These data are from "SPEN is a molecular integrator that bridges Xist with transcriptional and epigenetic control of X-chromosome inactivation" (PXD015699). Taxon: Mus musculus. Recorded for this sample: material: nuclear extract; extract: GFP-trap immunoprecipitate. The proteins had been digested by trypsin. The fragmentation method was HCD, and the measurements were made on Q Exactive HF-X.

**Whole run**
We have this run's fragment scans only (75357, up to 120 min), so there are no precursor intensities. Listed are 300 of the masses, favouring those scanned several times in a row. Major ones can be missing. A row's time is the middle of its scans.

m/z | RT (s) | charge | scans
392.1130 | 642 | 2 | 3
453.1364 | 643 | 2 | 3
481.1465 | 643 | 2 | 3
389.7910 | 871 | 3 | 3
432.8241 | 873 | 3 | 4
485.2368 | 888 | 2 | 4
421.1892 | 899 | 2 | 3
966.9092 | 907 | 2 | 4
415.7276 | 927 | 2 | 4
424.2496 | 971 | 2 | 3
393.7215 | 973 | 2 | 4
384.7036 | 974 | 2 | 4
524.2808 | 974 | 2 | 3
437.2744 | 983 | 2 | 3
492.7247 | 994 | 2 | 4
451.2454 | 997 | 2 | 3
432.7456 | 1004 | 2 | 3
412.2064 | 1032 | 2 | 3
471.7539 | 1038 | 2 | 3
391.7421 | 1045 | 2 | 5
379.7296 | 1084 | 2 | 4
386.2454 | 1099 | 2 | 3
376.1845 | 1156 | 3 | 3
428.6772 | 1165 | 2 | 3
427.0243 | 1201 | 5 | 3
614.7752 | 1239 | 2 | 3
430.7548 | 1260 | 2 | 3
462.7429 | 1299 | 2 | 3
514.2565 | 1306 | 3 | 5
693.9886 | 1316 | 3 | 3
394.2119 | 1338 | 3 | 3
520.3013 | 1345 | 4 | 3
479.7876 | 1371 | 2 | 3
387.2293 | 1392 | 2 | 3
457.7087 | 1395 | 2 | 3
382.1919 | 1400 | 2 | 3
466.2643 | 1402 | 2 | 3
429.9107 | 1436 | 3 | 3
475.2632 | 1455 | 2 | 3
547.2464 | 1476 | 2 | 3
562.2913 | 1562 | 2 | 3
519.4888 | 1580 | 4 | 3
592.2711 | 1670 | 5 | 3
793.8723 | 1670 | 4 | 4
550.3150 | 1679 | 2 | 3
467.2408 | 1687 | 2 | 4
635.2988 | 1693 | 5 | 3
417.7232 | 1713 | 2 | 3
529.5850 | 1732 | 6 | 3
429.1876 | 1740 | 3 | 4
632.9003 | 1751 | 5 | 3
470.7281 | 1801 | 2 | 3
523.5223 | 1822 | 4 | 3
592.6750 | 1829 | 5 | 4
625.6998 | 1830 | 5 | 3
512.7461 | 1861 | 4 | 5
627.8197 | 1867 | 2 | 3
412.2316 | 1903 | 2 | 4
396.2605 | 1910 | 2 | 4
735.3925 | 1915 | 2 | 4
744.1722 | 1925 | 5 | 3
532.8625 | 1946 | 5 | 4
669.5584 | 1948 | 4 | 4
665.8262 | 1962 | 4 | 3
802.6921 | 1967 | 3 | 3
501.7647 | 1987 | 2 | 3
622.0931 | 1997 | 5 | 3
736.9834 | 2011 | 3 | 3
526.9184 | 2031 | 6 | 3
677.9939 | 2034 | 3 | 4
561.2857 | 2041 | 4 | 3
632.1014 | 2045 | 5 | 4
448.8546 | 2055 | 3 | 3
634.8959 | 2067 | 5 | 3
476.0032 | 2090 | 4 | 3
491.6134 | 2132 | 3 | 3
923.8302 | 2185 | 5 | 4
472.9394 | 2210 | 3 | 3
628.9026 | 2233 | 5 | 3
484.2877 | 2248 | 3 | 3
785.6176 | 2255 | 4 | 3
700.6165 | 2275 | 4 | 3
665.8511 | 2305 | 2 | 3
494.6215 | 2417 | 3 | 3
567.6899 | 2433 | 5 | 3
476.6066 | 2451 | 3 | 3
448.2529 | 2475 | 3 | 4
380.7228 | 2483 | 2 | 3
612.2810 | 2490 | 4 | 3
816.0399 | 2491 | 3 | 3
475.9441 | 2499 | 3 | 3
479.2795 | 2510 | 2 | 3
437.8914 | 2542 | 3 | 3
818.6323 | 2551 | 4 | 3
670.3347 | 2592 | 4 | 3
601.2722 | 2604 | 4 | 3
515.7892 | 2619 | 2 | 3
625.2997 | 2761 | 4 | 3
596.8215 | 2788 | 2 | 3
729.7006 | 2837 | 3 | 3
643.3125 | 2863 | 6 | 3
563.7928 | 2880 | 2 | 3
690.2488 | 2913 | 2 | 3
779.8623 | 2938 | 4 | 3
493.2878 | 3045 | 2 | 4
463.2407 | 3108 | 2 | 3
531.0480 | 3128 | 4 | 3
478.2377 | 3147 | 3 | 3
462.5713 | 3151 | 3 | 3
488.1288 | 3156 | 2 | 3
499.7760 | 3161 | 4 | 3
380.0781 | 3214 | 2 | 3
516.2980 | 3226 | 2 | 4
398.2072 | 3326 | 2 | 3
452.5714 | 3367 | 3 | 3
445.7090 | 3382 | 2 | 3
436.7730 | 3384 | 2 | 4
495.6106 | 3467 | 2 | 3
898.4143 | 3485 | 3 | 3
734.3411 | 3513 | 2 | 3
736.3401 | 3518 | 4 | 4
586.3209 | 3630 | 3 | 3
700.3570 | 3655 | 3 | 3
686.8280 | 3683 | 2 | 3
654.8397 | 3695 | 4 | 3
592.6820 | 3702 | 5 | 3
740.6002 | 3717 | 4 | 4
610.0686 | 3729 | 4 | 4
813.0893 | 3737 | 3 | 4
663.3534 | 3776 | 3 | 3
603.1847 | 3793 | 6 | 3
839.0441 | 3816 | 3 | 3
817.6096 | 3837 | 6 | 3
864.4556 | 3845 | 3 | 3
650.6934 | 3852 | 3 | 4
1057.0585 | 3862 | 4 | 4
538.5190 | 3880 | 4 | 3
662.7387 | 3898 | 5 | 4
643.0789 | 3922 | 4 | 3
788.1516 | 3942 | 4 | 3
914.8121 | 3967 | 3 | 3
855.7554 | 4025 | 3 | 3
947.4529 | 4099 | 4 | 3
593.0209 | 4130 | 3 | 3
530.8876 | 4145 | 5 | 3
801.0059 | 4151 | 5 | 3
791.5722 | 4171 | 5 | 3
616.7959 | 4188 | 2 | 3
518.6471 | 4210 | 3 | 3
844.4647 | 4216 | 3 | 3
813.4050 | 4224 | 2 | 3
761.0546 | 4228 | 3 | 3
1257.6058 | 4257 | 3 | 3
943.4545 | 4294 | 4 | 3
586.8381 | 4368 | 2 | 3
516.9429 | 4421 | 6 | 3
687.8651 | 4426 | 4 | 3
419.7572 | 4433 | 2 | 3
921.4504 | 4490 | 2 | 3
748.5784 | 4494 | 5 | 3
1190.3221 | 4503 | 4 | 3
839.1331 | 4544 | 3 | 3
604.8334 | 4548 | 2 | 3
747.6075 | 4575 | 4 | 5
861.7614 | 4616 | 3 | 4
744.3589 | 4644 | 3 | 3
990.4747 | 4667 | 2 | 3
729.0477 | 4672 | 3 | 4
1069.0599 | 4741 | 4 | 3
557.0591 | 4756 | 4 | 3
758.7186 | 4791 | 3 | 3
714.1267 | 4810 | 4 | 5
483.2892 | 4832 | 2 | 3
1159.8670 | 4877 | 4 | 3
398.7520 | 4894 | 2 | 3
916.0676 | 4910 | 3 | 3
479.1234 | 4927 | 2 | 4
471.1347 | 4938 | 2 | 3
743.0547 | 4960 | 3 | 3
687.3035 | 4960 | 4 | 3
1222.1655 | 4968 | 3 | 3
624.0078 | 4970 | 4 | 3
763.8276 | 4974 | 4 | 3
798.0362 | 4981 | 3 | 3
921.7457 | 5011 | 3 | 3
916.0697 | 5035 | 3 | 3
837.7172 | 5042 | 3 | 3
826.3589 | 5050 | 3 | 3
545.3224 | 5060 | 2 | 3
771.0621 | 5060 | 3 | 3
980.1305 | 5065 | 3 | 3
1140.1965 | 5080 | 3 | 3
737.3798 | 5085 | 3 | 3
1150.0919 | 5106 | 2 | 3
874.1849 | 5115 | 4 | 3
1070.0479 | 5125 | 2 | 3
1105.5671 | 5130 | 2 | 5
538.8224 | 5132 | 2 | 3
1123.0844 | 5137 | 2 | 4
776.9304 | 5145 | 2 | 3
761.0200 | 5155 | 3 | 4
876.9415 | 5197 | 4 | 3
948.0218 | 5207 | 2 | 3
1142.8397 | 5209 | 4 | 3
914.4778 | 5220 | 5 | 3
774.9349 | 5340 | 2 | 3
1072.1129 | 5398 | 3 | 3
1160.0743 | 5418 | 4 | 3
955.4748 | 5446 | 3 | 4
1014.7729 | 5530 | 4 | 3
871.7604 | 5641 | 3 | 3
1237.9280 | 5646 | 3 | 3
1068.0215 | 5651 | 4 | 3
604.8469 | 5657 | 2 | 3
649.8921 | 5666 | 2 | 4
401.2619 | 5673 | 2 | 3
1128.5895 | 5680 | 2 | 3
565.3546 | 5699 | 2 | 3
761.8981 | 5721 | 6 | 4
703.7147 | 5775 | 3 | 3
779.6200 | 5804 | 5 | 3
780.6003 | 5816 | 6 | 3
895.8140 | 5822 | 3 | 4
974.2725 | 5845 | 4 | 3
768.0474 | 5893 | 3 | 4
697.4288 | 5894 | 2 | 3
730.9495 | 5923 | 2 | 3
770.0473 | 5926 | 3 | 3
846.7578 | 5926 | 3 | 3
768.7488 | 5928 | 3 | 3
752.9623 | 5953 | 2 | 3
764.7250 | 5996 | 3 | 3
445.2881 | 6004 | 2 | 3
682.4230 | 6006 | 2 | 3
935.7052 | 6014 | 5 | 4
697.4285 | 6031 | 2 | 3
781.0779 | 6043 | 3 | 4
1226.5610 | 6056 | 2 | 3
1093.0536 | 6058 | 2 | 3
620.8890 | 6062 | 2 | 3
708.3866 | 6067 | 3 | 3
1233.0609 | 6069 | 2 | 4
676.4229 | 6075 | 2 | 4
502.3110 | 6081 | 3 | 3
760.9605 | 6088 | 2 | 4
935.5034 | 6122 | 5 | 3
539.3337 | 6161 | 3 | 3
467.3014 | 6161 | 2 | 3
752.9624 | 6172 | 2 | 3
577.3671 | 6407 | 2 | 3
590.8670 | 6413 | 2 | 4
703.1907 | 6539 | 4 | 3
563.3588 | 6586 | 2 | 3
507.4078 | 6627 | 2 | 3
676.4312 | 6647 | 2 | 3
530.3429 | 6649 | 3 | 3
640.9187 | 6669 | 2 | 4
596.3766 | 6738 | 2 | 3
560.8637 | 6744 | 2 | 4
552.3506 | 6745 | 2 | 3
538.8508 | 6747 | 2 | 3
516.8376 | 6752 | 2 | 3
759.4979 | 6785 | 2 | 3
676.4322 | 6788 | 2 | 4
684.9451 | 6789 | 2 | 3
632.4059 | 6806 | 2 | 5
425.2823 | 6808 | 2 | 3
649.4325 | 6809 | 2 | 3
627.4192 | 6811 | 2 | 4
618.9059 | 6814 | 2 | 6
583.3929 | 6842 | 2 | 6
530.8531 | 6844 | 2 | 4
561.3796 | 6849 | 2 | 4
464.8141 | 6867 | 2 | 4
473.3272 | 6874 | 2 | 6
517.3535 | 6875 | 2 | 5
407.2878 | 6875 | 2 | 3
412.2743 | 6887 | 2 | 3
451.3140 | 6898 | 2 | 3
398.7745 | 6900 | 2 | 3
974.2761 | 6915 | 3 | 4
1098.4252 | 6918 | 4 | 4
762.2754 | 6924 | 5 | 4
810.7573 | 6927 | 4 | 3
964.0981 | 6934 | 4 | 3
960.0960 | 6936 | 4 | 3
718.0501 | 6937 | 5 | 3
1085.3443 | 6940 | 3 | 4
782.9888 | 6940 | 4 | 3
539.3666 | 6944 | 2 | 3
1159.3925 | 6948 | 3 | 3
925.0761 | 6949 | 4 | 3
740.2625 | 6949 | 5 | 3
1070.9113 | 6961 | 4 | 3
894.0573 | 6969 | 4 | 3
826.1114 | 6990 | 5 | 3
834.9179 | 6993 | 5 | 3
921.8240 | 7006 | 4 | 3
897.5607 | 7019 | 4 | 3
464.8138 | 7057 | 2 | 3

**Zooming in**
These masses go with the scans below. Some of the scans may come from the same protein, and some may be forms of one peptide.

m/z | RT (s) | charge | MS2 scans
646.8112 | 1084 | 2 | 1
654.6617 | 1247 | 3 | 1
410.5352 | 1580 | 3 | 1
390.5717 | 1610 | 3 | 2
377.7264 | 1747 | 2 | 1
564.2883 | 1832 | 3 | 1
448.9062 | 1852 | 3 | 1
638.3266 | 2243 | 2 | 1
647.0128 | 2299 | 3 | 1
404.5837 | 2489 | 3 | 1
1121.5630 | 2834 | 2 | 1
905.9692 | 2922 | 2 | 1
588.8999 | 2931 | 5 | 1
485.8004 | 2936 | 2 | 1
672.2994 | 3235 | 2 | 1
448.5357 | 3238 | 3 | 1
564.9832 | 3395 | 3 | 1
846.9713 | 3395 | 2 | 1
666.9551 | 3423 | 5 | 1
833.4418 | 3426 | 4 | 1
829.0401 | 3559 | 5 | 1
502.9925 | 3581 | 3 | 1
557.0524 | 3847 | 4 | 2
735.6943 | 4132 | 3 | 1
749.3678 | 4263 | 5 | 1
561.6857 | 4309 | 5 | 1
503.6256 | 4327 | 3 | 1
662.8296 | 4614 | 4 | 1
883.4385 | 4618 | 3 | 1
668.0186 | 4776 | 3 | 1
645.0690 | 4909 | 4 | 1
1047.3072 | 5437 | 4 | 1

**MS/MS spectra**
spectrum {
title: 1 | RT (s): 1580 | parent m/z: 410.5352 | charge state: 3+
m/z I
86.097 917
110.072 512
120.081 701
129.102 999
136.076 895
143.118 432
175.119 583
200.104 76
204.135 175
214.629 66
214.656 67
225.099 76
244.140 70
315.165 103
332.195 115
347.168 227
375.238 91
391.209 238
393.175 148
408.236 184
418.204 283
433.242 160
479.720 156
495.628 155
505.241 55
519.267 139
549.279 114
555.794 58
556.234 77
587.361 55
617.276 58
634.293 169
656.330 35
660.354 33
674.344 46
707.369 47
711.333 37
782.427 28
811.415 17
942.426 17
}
Peaks accounted for: 332.195 = y3 +GQK, 433.242 = y4 +T, 711.333 = y6 +DY, 244.140 = b2 +RS, 391.209 = b3 +F, 519.267 = b4 +Q, 634.293 = b5 +D, 129.102 = y1-H2O, 315.165 = y3-NH3, 347.168 = y6-H2O²⁺, 617.276 = b5-NH3, 120.081 = F immonium, 136.076 = Y immonium
Sequence: RSFQDYTGQK
P(correct): 0.98
Other candidates: none close

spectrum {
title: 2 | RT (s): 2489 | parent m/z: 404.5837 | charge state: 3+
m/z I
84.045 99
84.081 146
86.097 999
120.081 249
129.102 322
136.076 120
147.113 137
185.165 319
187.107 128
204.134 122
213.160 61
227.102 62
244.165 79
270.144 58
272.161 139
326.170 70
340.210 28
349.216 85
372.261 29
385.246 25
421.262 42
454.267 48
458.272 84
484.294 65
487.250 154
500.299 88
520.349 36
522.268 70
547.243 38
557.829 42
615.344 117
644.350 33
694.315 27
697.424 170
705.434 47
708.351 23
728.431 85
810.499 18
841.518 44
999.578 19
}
Peaks accounted for: 147.113 = y1 +K, 204.134 = y2 +G, 487.250 = y5 +GPE, 615.344 = y6 +K, 728.431 = y7 +L, 841.518 = y8 +L, 421.262 = y8²⁺, 999.578 = y10 +SA, 500.299 = y10²⁺, 213.160 = b2 +VI, 129.102 = y1-H2O, 187.107 = y2-NH3, 185.165 = a2, 227.102 = int. PE, 272.161 = int. ISA, 385.246 = int. ISAL, 84.045 = E-H2O immonium, 84.081 = K-NH3 immonium, 86.097 = L/I immonium
Sequence: VISALLKGPEGK
P(correct): 0.99
Other candidates: none close

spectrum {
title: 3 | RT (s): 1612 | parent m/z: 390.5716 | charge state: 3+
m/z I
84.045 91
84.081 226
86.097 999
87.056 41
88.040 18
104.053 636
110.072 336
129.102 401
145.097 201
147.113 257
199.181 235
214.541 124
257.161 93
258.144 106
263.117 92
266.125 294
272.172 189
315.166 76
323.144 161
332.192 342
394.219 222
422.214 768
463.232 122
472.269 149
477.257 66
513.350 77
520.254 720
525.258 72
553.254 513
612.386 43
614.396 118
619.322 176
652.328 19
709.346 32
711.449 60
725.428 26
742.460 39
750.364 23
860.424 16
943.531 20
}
Peaks accounted for: 272.172 = y2 +PR, 513.350 = y4 +LK, 614.396 = y5 +T, 742.460 = y6 +Q, 943.531 = y8 +SN, 472.269 = y8²⁺, 725.428 = y6-NH3, 199.181 = a2, 315.166 = int. ISN, 84.045 = Q-NH3 immonium, 84.081 = K-NH3 immonium, 86.097 = L/I immonium, 87.056 = N immonium
Sequence: IISNQTLKPR
P(correct): 0.99
Other candidates: none close

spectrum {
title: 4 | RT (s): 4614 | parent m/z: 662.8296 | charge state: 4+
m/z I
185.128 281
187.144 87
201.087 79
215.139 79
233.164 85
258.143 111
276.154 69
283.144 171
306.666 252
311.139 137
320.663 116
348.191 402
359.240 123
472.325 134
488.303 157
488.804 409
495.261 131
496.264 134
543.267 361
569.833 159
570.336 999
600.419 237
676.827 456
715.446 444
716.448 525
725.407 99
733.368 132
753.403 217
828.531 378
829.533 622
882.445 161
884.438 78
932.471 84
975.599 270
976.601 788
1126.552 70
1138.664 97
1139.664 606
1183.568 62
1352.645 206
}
Peaks accounted for: 276.154 = y2 +EK, 932.471 = y7, 1126.552 = y9 +GH, 1352.645 = y11 +PE, 676.827 = y11²⁺, 733.368 = y12²⁺ +L, 543.267 = b4, 320.663 = b5²⁺ +P, 753.403 = b6 +L, 882.445 = b7 +E, 1183.568 = b10 +TAE, 258.143 = y2-H2O, 725.407 = a6
Sequence: AREWPLETAELPEGHLEDWLEK
P(correct): 0.90
Other candidates: none close

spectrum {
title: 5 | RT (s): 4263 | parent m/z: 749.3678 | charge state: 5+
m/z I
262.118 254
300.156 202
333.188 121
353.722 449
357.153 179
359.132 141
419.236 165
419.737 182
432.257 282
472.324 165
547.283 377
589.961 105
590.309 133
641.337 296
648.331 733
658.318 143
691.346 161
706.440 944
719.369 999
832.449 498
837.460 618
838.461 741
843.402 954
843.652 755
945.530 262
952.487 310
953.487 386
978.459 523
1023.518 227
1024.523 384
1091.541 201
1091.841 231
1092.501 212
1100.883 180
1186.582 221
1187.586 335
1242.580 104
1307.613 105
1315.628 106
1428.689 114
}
Peaks accounted for: 472.324 = y4, 706.440 = y6 +PH, 353.722 = y6²⁺, 978.459 = y17²⁺, 1024.523 = b19²⁺
Sequence: ALAVELLDKVSNPDNHAPYSEGDEDDLEPHAIIR
P(correct): 0.60
Other candidates: none close

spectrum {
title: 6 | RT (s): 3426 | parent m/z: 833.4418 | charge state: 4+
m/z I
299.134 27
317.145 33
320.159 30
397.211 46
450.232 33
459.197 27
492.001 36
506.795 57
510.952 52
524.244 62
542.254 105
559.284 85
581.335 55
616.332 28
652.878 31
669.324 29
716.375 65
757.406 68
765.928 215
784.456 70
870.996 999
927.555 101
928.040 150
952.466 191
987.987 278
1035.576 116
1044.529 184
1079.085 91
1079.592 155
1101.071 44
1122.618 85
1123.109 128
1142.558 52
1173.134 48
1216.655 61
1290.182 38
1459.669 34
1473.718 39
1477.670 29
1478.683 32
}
Peaks accounted for: 652.878 = y11²⁺, 765.928 = y13²⁺ +PE, 510.952 = y13³⁺, 870.996 = y15²⁺ +PL, 927.555 = y16²⁺ +I, 1035.576 = y18²⁺ +SE, 1079.085 = y19²⁺ +S, 1122.618 = y20²⁺ +S, 1173.134 = y21²⁺ +T, 1216.655 = y22²⁺ +S, 1290.182 = y23²⁺ +F, 317.145 = b3 +QST, 542.254 = b5 +PQ, 1477.670 = b14, 757.406 = y13-NH3²⁺, 299.134 = b3-H2O, 524.244 = b5-H2O, 1459.669 = b14-H2O, 1079.592 = y19²⁺ isotope, 1123.109 = y20²⁺ isotope, 1478.683 = b14 isotope
Sequence: QSTPQPLFSTSSSEIPLPESLHTKPNVRPR
P(correct): 0.90
Other candidates: none close

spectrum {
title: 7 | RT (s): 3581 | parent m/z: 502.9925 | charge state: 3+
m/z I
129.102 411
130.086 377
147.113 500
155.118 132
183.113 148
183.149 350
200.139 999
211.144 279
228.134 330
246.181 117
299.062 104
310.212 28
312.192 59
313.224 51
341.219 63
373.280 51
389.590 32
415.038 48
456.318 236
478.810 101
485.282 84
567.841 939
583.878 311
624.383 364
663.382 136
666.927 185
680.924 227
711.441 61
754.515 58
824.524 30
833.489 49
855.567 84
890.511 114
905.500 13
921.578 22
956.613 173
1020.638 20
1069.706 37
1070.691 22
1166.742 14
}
Peaks accounted for: 147.113 = y1 +K, 246.181 = y2 +V, 456.318 = y4 +PI, 754.515 = y7 +AKV, 855.567 = y8 +T, 956.613 = y9 +T, 478.810 = y9²⁺, 1069.706 = y10 +I, 1166.742 = y11 +P, 583.878 = y11²⁺, 389.590 = y11³⁺, 228.134 = b2 +NI, 341.219 = b3 +L, 129.102 = y1-H2O, 130.086 = y1-NH3, 200.139 = a2, 313.224 = a3, 183.149 = int. LP-CO, 211.144 = int. LP, 310.212 = int. VPI, 312.192 = int. PIT
Sequence: NILPITTAKVPIVK
P(correct): 0.99
Other candidates: none close

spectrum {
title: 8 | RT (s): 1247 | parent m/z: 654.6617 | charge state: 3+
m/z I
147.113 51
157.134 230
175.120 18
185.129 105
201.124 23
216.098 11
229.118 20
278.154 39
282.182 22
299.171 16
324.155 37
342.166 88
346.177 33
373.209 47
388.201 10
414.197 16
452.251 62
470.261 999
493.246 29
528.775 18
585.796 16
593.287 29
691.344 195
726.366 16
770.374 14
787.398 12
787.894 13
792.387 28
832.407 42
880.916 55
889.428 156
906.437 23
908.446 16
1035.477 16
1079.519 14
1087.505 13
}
Peaks accounted for: 147.113 = y1 +K, 278.154 = y2 +M, 493.246 = y4 +SQ, 691.344 = y6 +PT, 346.177 = y6²⁺, 792.387 = y7 +T, 906.437 = y8 +N, 1035.477 = y9 +E, 832.407 = y14²⁺, 889.428 = y15²⁺ +N, 593.287 = y15³⁺, 185.129 = b2 +AL, 299.171 = b3 +N, 528.775 = b9²⁺, 585.796 = b10²⁺ +N, 388.201 = y3-H2O, 880.916 = y15-NH3²⁺, 726.366 = b13-H2O²⁺, 770.374 = b14-NH3²⁺, 157.134 = a2, 216.098 = int. SQ, 414.197 = int. NTPT
Sequence: ALNSQRKEENTPTSQMK
P(correct): 0.99
Other candidates: none close

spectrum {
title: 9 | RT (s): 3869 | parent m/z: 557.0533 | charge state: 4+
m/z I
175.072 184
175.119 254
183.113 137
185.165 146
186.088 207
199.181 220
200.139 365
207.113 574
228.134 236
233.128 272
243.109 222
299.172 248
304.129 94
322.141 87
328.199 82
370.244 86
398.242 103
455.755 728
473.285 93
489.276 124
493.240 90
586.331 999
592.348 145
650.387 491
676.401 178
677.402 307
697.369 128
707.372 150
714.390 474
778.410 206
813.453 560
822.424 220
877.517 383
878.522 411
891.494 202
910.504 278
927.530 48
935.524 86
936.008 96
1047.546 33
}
Peaks accounted for: 592.348 = y6, 707.372 = y7 +D, 778.410 = y8 +A, 891.494 = y9 +L, 714.390 = y14²⁺, 822.424 = y16²⁺ +TD, 243.109 = b3 +GAN, 200.139 = y2-H2O, 370.244 = y4-H2O
Sequence: GANILLTDHGDVKLADFGVAAK
P(correct): 0.90
Other candidates: none close

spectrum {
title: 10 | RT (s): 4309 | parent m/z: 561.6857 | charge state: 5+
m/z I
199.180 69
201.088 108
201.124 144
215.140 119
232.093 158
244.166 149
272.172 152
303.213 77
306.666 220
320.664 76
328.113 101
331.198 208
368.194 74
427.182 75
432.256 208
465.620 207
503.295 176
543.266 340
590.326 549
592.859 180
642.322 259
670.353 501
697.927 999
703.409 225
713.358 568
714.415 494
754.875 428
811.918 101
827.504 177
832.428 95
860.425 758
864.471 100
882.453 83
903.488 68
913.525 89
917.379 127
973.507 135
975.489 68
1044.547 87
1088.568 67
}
Relative to scan 4, this peptide measures about 156.10 Da heavier. The peaks in common include that scan's b4, b5²⁺ and b7. Moved by the same mass, divided by the ion's charge: scan 4's y2 to 432.256 (y3 here), y7 to 1088.568 (y8 here), y11²⁺ to 754.875 (y12²⁺ here).
Peaks accounted for: 303.213 = y2 +KR, 432.256 = y3 +E, 975.489 = y7, 1088.568 = y8 +L, 754.875 = y12²⁺, 543.266 = b4, 320.664 = b5²⁺ +P, 882.453 = b7 +LE, 368.194 = b6-H2O²⁺
Sequence: AREWPLETAELPEGHLEDWLEKR
P(correct): 0.90
Other candidates: none close

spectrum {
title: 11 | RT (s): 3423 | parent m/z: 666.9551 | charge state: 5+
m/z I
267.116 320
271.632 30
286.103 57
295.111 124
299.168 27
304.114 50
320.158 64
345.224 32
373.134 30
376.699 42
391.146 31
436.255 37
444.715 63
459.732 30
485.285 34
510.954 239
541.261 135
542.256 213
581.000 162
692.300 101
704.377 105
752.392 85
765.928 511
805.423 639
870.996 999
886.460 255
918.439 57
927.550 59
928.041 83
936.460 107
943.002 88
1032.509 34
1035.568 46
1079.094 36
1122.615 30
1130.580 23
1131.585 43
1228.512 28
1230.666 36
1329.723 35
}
The same neutral mass as scan 6, at another charge and at about the same time. The peaks in common include that scan's b5, y13²⁺, y13³⁺, y15²⁺, y18²⁺, y19²⁺ and y20²⁺.
Peaks accounted for: 765.928 = y13²⁺, 510.954 = y13³⁺, 870.996 = y15²⁺ +PL, 581.000 = y15³⁺, 1035.568 = y18²⁺ +SEI, 1079.094 = y19²⁺ +S, 1122.615 = y20²⁺ +S, 542.256 = b5, 752.392 = b7 +PL, 286.103 = int. SSE-H2O, 304.114 = int. SSE, 391.146 = int. SSSE, 436.255 = int. PQPL
Sequence: QSTPQPLFSTSSSEIPLPESLHTKPNVRPR
P(correct): 0.90
Other candidates: none close

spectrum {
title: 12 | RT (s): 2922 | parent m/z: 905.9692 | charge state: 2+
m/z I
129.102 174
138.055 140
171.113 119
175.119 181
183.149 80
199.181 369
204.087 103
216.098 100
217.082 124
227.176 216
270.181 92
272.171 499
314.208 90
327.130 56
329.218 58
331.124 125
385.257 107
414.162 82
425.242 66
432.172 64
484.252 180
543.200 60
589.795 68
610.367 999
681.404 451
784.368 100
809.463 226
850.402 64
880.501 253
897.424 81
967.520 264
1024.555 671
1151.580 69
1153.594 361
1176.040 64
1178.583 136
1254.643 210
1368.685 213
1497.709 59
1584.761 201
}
Peaks accounted for: 175.119 = y1 +R, 272.171 = y2 +P, 385.257 = y3 +L, 610.367 = y5 +PQ, 681.404 = y6 +A, 809.463 = y7 +Q, 880.501 = y8 +A, 1024.555 = y10 +GS, 1153.594 = y11 +E, 1254.643 = y12 +T, 1368.685 = y13 +N, 1584.761 = y15 +SE, 227.176 = b2 +LI, 314.208 = b3 +S, 784.368 = y15-NH3²⁺, 425.242 = b4-H2O, 199.181 = a2, 216.098 = int. NT, 217.082 = int. SE, 331.124 = int. SEN, 432.172 = int. SENT
Sequence: LISENTEGSAQAPQLPR
P(correct): 0.99
Other candidates: none close

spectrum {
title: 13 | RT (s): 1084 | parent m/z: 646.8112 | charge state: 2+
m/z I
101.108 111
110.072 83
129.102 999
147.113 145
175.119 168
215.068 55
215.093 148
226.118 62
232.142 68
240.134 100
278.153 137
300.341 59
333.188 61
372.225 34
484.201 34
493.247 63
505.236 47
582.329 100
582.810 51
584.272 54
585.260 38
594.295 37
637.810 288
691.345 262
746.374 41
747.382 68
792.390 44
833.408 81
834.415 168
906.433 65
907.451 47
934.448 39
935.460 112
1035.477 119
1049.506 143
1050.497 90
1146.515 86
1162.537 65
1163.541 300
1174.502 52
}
Against scan 8, the neutral mass is about 669.36 Da lighter. The peaks in common include that scan's y1, y2, y4, y6, y7, y8 and y9.
Peaks accounted for: 147.113 = y1 +K, 278.153 = y2 +M, 493.247 = y4 +SQ, 594.295 = y5 +T, 691.345 = y6 +P, 792.390 = y7 +T, 906.433 = y8 +N, 1035.477 = y9 +E, 1146.515 = b10, 129.102 = y1-H2O, 240.134 = b2-H2O, 484.201 = b4-NH3, 584.272 = b5-H2O, 585.260 = b5-NH3, 101.108 = a1, 637.810 = parent-H2O²⁺
Sequence: KEENTPTSQMK
P(correct): 0.99
Other candidates: none close

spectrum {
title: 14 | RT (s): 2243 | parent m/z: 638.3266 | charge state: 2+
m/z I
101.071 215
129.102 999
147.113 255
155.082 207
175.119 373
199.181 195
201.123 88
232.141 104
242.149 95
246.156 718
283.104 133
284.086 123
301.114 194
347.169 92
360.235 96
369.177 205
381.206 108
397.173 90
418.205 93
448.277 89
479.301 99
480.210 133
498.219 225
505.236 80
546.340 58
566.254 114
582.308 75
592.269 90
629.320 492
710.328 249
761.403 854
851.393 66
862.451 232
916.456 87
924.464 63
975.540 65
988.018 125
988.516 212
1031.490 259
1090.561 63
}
Peaks accounted for: 147.113 = y1 +K, 448.277 = y4 +TSL, 761.403 = y7 +PSE, 381.206 = y7²⁺, 862.451 = y8 +T, 975.540 = y9 +L, 1090.561 = y10 +D, 301.114 = b3 +QGD, 129.102 = y1-H2O, 283.104 = b3-H2O, 284.086 = b3-NH3, 397.173 = b4-NH3, 498.219 = b5-NH3, 101.071 = a1, 629.320 = parent-H2O²⁺
Sequence: QGDLTPSETSLK
P(correct): 0.99
Other candidates: none close

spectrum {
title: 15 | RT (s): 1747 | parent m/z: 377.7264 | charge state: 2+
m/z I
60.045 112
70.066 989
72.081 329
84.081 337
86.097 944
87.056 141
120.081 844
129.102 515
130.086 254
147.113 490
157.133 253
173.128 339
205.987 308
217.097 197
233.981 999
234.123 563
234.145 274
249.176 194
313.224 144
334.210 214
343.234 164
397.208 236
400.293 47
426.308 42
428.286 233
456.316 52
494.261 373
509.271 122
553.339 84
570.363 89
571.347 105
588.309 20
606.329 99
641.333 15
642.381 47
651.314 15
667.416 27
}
Peaks accounted for: 147.113 = y1 +K, 343.234 = y3 +PV, 456.316 = y4 +L, 570.363 = y5 +N, 667.416 = y6 +P, 334.210 = y6²⁺, 509.271 = b5, 129.102 = y1-H2O, 130.086 = y1-NH3, 553.339 = y5-NH3, 60.045 = a1, 70.066 = P immonium, 72.081 = V immonium, 84.081 = K-NH3 immonium, 86.097 = L/I immonium, 87.056 = N immonium
Sequence: SPNLPVK
P(correct): 0.99
Other candidates: none close

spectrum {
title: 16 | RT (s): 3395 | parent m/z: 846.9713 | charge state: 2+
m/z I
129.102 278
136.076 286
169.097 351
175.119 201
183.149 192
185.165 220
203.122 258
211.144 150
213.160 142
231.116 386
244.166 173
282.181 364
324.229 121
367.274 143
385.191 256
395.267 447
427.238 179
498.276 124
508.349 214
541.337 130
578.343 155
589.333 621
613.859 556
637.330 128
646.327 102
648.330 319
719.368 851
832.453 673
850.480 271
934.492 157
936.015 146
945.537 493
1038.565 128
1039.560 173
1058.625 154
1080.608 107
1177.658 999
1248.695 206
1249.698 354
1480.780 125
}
Peaks accounted for: 244.166 = y2 +PK, 541.337 = y5 +PVT, 1080.608 = y10, 1177.658 = y11 +P, 589.333 = y11²⁺, 1248.695 = y12 +A, 231.116 = b2 +MV, 129.102 = y1-H2O, 427.238 = b4-H2O, 498.276 = b5-H2O, 203.122 = a2, 637.330 = int. PPVTNQ
Sequence: MVITAPPVTNQPVTPK
P(correct): 0.90
Other candidates: none close

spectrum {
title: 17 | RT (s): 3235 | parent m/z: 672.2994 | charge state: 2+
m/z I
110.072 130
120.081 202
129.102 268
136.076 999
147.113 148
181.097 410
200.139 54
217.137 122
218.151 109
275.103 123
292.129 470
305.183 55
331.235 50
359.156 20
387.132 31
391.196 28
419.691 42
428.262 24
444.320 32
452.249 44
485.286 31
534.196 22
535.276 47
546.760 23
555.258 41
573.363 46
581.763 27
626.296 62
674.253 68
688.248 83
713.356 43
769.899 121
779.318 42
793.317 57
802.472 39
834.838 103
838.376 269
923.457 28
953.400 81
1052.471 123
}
Peaks accounted for: 147.113 = y1 +K, 218.151 = y2 +A, 305.183 = y3 +S, 452.249 = y4 +F, 555.258 = y5 +C, 626.296 = y6 +A, 838.376 = y8 +PD, 419.691 = y8²⁺, 953.400 = y9 +D, 1052.471 = y10 +V, 292.129 = b2 +YQ, 391.196 = b3 +V, 129.102 = y1-H2O, 200.139 = y2-H2O, 581.763 = y11-H2O²⁺, 275.103 = b2-NH3, 387.132 = int. PDAC, 120.081 = F immonium, 136.076 = Y immonium
Sequence: YQVDPDACFSAK
P(correct): 0.99
Other candidates: none close

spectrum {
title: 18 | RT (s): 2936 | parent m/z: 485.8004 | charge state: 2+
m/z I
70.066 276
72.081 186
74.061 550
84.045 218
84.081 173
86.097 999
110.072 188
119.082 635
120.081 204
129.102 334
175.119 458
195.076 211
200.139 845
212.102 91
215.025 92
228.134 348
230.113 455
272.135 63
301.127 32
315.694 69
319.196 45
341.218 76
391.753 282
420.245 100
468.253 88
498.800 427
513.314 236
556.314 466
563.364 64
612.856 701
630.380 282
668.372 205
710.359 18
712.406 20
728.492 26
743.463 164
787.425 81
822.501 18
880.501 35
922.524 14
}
Against scan 7, this peptide measures about 536.37 Da lighter. Shared peaks include that scan's b2 and b3. Moved by the same mass, divided by the ion's charge: scan 7's y8 to 319.196 (y3 here), y9 to 420.245 (y4 here), y11 to 630.380 (y6 here), y11²⁺ to 315.694 (y6²⁺ here).
Peaks accounted for: 319.196 = y3 +TAK, 420.245 = y4 +T, 630.380 = y6 +PI, 315.694 = y6²⁺, 743.463 = y7 +L, 228.134 = b2 +NI, 341.218 = b3 +L, 129.102 = y1-H2O, 200.139 = a2, 70.066 = P immonium, 74.061 = T immonium, 84.081 = K-NH3 immonium, 86.097 = L/I immonium
Sequence: NILPITTAK
P(correct): 0.95
Other candidates: none close

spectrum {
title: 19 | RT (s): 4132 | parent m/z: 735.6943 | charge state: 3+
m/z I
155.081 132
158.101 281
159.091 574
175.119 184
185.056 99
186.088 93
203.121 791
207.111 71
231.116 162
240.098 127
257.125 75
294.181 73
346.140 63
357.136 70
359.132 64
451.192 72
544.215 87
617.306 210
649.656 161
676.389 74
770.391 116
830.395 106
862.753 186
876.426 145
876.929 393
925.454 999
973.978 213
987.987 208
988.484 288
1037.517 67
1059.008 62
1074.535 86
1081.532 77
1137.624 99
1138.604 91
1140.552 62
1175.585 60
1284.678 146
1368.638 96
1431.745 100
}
Peaks accounted for: 1137.624 = y9, 1284.678 = y10 +F, 1431.745 = y11 +F, 987.987 = y16²⁺, 1037.517 = y17²⁺ +V, 231.116 = b2 +MV, 346.140 = b3 +D, 203.121 = a2, 359.132 = int. DGW, 159.091 = W immonium, 988.484 = y16²⁺ isotope
Sequence: MVDGWNAFFFDKTEELKK
P(correct): 0.90
Other candidates: none close

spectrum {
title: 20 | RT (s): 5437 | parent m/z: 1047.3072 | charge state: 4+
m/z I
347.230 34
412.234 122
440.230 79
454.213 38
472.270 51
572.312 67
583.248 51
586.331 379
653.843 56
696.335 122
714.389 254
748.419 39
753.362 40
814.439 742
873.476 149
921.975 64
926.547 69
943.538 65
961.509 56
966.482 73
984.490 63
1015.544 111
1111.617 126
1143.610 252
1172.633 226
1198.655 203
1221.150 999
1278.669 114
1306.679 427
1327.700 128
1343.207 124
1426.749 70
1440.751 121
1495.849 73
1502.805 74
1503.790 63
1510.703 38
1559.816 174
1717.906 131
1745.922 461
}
Peaks accounted for: 347.230 = y3 +LSK, 873.476 = y17²⁺, 1172.633 = y22²⁺, 1221.150 = y23²⁺ +P, 814.439 = y23³⁺, 1440.751 = y27²⁺, 1015.544 = b9, 1143.610 = b10 +Q, 572.312 = b10²⁺, 1306.679 = b11 +Y, 653.843 = b11²⁺, 1502.805 = b13 +PV, 1559.816 = b14 +G, 1745.922 = b15 +W, 921.975 = b16²⁺ +P, 961.509 = b17-H2O²⁺, 1717.906 = a15, 440.230 = int. PVGW, 454.213 = int. PPMQ, 696.335 = int. PPMQEL
Sequence: AEPIRTTVFQYPVGWPPMQELPPSLRAPPPGGWSVLSK
P(correct): 0.60
Other candidates: none close

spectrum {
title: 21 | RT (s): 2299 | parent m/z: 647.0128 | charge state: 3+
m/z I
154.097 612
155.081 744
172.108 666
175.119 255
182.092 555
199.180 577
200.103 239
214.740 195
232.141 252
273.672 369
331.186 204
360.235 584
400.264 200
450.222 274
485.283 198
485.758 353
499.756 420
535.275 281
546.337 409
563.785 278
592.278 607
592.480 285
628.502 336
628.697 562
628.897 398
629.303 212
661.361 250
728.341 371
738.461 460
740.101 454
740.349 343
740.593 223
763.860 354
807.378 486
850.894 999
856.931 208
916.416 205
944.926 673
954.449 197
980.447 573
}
Peaks accounted for: 400.264 = y3 +PRK, 738.461 = y6 +PQL, 856.931 = y16²⁺, 199.180 = a2
Sequence: LISENTEGSAQAPQLPRK
P(correct): 0.60
Other candidates: none close

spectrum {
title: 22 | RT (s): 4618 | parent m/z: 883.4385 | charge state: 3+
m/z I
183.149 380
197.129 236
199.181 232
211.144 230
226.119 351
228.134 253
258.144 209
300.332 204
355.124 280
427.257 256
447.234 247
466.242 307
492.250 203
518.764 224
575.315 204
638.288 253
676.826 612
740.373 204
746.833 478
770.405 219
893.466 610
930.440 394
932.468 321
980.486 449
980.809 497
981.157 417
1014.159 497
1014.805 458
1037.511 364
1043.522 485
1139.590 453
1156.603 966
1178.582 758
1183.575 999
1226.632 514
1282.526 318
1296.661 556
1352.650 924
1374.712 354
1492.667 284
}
Same neutral mass as scan 4, in a different charge state and at about the same time. Shared peaks include that scan's b10, y7, y11 and y11²⁺.
Peaks accounted for: 575.315 = y4, 932.468 = y7 +LED, 1352.650 = y11, 676.826 = y11²⁺, 492.250 = b8²⁺, 1183.575 = b10 +AE, 1296.661 = b11 +L, 1037.511 = b18²⁺, 258.144 = y2-H2O, 518.764 = b9-H2O²⁺, 1178.582 = b20-NH3²⁺
Sequence: AREWPLETAELPEGHLEDWLEK
P(correct): 0.60
Other candidates: none close

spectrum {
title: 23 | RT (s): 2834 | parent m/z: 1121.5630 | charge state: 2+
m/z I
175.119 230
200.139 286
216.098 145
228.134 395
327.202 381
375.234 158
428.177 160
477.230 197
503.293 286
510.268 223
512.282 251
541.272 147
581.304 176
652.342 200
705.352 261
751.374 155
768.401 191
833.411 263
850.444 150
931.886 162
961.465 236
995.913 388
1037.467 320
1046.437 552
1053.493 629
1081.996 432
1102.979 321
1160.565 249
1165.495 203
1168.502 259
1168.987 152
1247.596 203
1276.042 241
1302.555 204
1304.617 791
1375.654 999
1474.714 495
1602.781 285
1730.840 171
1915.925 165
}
Peaks accounted for: 175.119 = y1 +R, 375.234 = y3 +SI, 503.293 = y4 +Q, 705.352 = y6 +SD, 833.411 = y7 +Q, 961.465 = y8 +Q, 1160.565 = y10 +AQ, 1247.596 = y11 +S, 1304.617 = y12 +G, 1375.654 = y13 +A, 1474.714 = y14 +V, 1602.781 = y15 +Q, 1730.840 = y16 +Q, 1915.925 = y18 +NA, 228.134 = b2 +NL, 327.202 = b3 +V, 512.282 = b5 +NA, 768.401 = b7 +QQ, 751.374 = b7-NH3, 850.444 = b8-NH3, 200.139 = a2, 216.098 = int. QS
Sequence: NLVNAQQVAGSAQQQSDQSIR
P(correct): 0.99
Other candidates: none close

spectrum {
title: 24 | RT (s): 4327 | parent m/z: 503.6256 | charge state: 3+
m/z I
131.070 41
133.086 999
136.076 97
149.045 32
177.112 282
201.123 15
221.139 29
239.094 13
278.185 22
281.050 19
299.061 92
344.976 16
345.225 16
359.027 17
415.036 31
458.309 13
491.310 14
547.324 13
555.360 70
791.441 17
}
Peaks accounted for: 345.225 = y3 +IGR, 458.309 = y4 +L, 555.360 = y5 +P, 278.185 = y5²⁺, 547.324 = b5, 791.441 = b7 +PF, 136.076 = Y immonium
Sequence: KLFGTPFYPLIGR
P(correct): 0.90
Other candidates: none close

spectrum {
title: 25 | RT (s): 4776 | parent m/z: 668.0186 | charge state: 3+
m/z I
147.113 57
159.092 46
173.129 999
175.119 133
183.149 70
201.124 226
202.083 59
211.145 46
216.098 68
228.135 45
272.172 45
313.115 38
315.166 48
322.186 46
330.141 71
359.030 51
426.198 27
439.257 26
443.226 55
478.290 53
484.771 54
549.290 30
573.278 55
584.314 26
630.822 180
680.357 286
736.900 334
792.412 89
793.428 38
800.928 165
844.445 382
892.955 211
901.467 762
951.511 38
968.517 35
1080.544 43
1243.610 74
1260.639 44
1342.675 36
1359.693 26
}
Peaks accounted for: 175.119 = y1 +R, 322.186 = y2 +F, 478.290 = y3 +R, 484.771 = y7²⁺, 549.290 = y8²⁺ +E, 1260.639 = y9 +Y, 630.822 = y9²⁺, 680.357 = y10²⁺ +V, 736.900 = y11²⁺ +L, 800.928 = y12²⁺ +Q, 844.445 = y13²⁺ +S, 901.467 = y14²⁺ +N, 201.124 = b2 +SL, 315.166 = b3 +N, 951.511 = y7-NH3, 1080.544 = y8-NH3, 1243.610 = y9-NH3, 1342.675 = y10-NH3, 792.412 = y12-NH3²⁺, 892.955 = y14-NH3²⁺, 173.129 = a2, 202.083 = int. NS, 216.098 = int. SQ, 228.135 = int. LN, 330.141 = int. NSQ, 443.226 = int. LNSQ
Sequence: SLNSQLVYEYVVERFR
P(correct): 0.99
Other candidates: none close

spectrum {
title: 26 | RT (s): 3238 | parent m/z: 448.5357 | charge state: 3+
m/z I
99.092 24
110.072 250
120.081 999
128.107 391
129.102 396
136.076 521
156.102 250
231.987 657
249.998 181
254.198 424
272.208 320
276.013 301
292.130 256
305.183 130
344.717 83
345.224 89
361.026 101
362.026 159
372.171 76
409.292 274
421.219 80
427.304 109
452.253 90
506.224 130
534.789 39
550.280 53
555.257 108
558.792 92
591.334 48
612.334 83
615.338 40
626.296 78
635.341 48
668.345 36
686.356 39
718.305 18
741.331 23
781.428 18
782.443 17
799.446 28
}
Same neutral mass as scan 17, at another charge and at about the same time. The peaks in common include that scan's b2, y3, y4, y5 and y6.
Peaks accounted for: 305.183 = y3 +SAK, 452.253 = y4 +F, 555.257 = y5 +C, 626.296 = y6 +A, 741.331 = y7 +D, 292.130 = b2 +YQ, 506.224 = b4 +VD, 718.305 = b6 +PD, 129.102 = y1-H2O, 120.081 = F immonium, 136.076 = Y immonium
Sequence: YQVDPDACFSAK
P(correct): 0.99
Other candidates: none close

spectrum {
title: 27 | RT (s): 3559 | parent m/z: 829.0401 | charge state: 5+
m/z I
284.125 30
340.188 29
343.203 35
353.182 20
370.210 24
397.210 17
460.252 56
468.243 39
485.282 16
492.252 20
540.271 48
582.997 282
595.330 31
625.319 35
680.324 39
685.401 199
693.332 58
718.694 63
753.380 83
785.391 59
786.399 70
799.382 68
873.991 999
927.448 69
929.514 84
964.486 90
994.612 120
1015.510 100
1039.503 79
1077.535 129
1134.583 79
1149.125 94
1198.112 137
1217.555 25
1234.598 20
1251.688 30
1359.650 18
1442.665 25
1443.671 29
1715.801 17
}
Peaks accounted for: 460.252 = y4, 685.401 = y6 +PK, 343.203 = y6²⁺, 994.612 = y9 +PVI, 873.991 = y16²⁺, 582.997 = y16³⁺, 1359.650 = b12, 680.324 = b12²⁺, 785.391 = b14²⁺ +PL, 964.486 = b18²⁺, 1077.535 = b20²⁺ +PE, 718.694 = b20³⁺, 1198.112 = b22²⁺ +LQ, 929.514 = y17-NH3²⁺, 595.330 = b6-H3PO4, 1149.125 = b22-H3PO4²⁺, 284.125 = int. GPE, 340.188 = int. EPL, 397.210 = int. GPEL, 468.243 = int. PELQ, 625.319 = int. PPTSIE
Sequence: GRPSKS(+79.97)PNKTPEPLISTGPELQPPTSIEQPVIPKPTSR
P(correct): 0.50
Other candidates: GRPSKSPNKT(+79.97)PEPLISTGPELQPPTSIEQPVIPKPTSR (0.20); GRPS(+79.97)KSPNKTPEPLISTGPELQPPTSIEQPVIPKPTSR (0.15)
The fragments leave the site open.

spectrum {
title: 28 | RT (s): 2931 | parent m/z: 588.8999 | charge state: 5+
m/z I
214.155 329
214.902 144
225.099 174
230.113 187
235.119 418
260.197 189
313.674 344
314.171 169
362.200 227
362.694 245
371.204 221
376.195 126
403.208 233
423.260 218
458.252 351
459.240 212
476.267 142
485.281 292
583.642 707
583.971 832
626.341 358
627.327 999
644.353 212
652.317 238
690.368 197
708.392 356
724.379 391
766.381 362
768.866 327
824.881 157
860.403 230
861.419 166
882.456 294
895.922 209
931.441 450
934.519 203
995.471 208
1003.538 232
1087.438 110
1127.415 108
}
Peaks accounted for: no assignments
Sequence: no peptide assigned

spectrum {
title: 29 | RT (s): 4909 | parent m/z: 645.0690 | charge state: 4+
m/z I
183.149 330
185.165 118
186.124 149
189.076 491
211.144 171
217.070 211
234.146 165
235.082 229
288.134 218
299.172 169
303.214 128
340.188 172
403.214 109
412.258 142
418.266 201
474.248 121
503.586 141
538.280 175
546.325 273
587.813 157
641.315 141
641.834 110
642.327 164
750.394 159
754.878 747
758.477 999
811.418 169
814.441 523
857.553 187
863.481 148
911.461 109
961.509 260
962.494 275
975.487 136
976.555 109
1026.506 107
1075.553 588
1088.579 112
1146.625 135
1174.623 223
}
Compared with scan 10, this peptide measures about 227.15 Da lighter. The peaks in common include that scan's y2, y7, y8 and y12²⁺.
Peaks accounted for: 303.214 = y2 +KR, 975.487 = y7, 1088.579 = y8 +L, 641.834 = y10²⁺ +GH, 754.878 = y12²⁺ +PE, 503.586 = y12³⁺, 811.418 = y13²⁺ +L, 911.461 = y15²⁺ +AE, 1026.506 = y17²⁺ +ET, 288.134 = a2, 340.188 = int. PLE, 641.315 = int. PLETAE
Sequence: EWPLETAELPEGHLEDWLEKR
P(correct): 0.90
Other candidates: none close
Further peaks fit a co-eluting peptide: LNRLTTDFNVIVQALSK, charge 3, m/z 644.70; its peaks: 234.146 = y2, 418.266 = y4, 546.325 = y5, 758.477 = y7, 814.441 = b7, 961.509 = b8, 1075.553 = b9, 1174.623 = b10

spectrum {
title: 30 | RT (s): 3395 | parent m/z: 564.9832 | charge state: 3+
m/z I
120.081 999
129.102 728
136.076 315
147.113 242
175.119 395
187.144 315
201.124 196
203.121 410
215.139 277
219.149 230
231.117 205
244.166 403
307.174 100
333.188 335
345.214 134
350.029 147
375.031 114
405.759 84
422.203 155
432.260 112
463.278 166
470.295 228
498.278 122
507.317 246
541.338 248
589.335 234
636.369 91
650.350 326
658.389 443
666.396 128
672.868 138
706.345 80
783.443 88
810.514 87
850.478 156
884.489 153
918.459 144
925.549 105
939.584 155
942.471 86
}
Same neutral mass as scan 16, at another charge and at about the same time. Recurring here: that scan's b2, y2, y5 and y11²⁺.
Peaks accounted for: 147.113 = y1 +K, 244.166 = y2 +P, 345.214 = y3 +T, 541.338 = y5 +PV, 783.443 = y7 +NQ, 884.489 = y8 +T, 589.335 = y11²⁺ +PPV, 231.117 = b2 +MV, 129.102 = y1-H2O, 498.278 = b5-H2O, 203.121 = a2
Sequence: MVITAPPVTNQPVTPK
P(correct): 0.99
Other candidates: none close

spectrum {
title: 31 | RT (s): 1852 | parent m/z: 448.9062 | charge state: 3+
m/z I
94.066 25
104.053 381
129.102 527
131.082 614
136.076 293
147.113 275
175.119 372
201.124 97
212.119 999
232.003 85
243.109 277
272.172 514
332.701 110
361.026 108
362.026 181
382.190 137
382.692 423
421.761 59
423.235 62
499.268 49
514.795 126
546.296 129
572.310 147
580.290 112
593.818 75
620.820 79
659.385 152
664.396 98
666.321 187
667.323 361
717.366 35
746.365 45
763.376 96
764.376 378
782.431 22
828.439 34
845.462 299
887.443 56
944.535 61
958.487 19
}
Peaks accounted for: 147.113 = y1 +K, 546.296 = y4 +NRE, 659.385 = y5 +L, 845.462 = y6 +W, 423.235 = y6²⁺, 944.535 = y7 +V, 593.818 = y10²⁺ +GNA, 129.102 = y1-H2O, 828.439 = y6-NH3, 620.820 = y11-NH3²⁺, 131.082 = a2, 243.109 = int. AGN
Sequence: SAGNAVWLNREK
P(correct): 0.99
Other candidates: none close

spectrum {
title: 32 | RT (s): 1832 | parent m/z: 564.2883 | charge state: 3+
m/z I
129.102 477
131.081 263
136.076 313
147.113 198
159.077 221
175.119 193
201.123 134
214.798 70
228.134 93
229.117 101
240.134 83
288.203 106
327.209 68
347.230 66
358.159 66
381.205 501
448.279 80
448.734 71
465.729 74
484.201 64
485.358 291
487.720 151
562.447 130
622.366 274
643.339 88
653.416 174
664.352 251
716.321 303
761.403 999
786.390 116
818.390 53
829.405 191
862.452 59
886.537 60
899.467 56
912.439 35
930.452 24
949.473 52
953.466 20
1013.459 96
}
Against scan 14, the neutral mass is about 415.20 Da heavier. The peaks in common include scan 14's y1, y4, y7, y7²⁺ and y8. Moved by the same mass: scan 14's b3 to 716.321 (b7 here).
Peaks accounted for: 147.113 = y1 +K, 347.230 = y3 +SL, 448.279 = y4 +T, 664.352 = y6 +SE, 761.403 = y7 +P, 381.205 = y7²⁺, 862.452 = y8 +T, 159.077 = b2 +SA, 716.321 = b7, 829.405 = b8 +L, 930.452 = b9 +T, 465.729 = b9²⁺, 129.102 = y1-H2O, 912.439 = b9-H2O, 131.081 = a2, 201.123 = int. SL, 229.117 = int. DL
Sequence: SAEKQGDLTPSETSLK
P(correct): 0.99
Other candidates: none close

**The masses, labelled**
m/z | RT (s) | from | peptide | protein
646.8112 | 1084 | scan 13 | KEENTPTSQMK | Tut4
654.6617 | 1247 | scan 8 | ALNSQRKEENTPTSQMK | Tut4
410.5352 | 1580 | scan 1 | RSFQDYTGQK | Zcchc17
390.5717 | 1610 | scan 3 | IISNQTLKPR | Tut4
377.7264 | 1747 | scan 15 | SPNLPVK | Tut4
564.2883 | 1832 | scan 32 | SAEKQGDLTPSETSLK | Tut4
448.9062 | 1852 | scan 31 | SAGNAVWLNREK | Yars2
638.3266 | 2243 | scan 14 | QGDLTPSETSLK | Tut4
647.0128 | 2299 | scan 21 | LISENTEGSAQAPQLPRK (uncertain) | Map4k5, if the peptide is right
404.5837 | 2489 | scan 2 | VISALLKGPEGK | Elf2
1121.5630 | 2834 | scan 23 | NLVNAQQVAGSAQQQSDQSIR | Tut4
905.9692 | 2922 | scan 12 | LISENTEGSAQAPQLPR | Map4k5
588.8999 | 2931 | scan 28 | unknown | -
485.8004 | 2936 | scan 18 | NILPITTAK | Tut4 (or a close relative)
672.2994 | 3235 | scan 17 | YQVDPDACFSAK | Vdac1
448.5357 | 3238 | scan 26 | YQVDPDACFSAK | Vdac1
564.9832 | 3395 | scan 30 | MVITAPPVTNQPVTPK | Taf8
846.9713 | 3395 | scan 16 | MVITAPPVTNQPVTPK | Taf8
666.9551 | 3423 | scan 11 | QSTPQPLFSTSSSEIPLPESLHTKPNVRPR | Mdc1
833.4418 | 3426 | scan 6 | QSTPQPLFSTSSSEIPLPESLHTKPNVRPR | Mdc1
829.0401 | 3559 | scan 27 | GRPSKS(+79.97)PNKTPEPLISTGPELQPPTSIEQPVIPKPTSR (site uncertain) | Mdc1
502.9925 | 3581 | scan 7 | NILPITTAKVPIVK | Tut4 (or a close relative)
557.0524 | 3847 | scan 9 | GANILLTDHGDVKLADFGVAAK | Map4k5
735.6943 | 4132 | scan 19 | MVDGWNAFFFDKTEELKK | Tut4
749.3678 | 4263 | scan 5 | ALAVELLDKVSNPDNHAPYSEGDEDDLEPHAIIR (uncertain) | Map4k5, if the peptide is right
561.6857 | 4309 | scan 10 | AREWPLETAELPEGHLEDWLEKR | Zmat5
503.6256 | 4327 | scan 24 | KLFGTPFYPLIGR | Tut4
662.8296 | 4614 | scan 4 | AREWPLETAELPEGHLEDWLEK | Zmat5
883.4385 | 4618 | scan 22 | AREWPLETAELPEGHLEDWLEK (uncertain) | Zmat5, if the peptide is right
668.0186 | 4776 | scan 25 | SLNSQLVYEYVVERFR | Tut4
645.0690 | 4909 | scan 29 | EWPLETAELPEGHLEDWLEKR | Zmat5
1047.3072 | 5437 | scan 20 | AEPIRTTVFQYPVGWPPMQELPPSLRAPPPGGWSVLSK (uncertain) | Zmat5, if the peptide is right

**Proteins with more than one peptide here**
- Scans 3, 7, 8, 13, 14, 15, 18, 19, 23, 24, 25 and 32: 12 peptides of Terminal uridylyltransferase 4 (Tut4, B2RX14). These scans cover residues 28-37, 131-137, 153-169, 706-721, 832-847, 1063-1076, 1173-1190, 1277-1289 and 1394-1414 of its 1644 residues. 2 of the peptides could also come from a close relative.
- Scans 4, 10 and 29: 3 peptides of Zinc finger matrin-type protein 5 (Zmat5, Q9CQR5). These scans cover residues 95-117 of its 170 residues. Scans 20 and 22 may belong here too.
- Scans 6, 11 and 27: 2 peptides of Mediator of DNA damage checkpoint protein 1 (Mdc1, Q5PSV9). These scans cover residues 980-1009 and 1123-1160 of its 1707 residues.
- Scans 9 and 12: 2 peptides of Mitogen-activated protein kinase kinase kinase kinase 5 (Map4k5, Q8BPM2). These scans cover residues 143-164 and 456-472 of its 847 residues. Scans 5 and 21 may belong here too.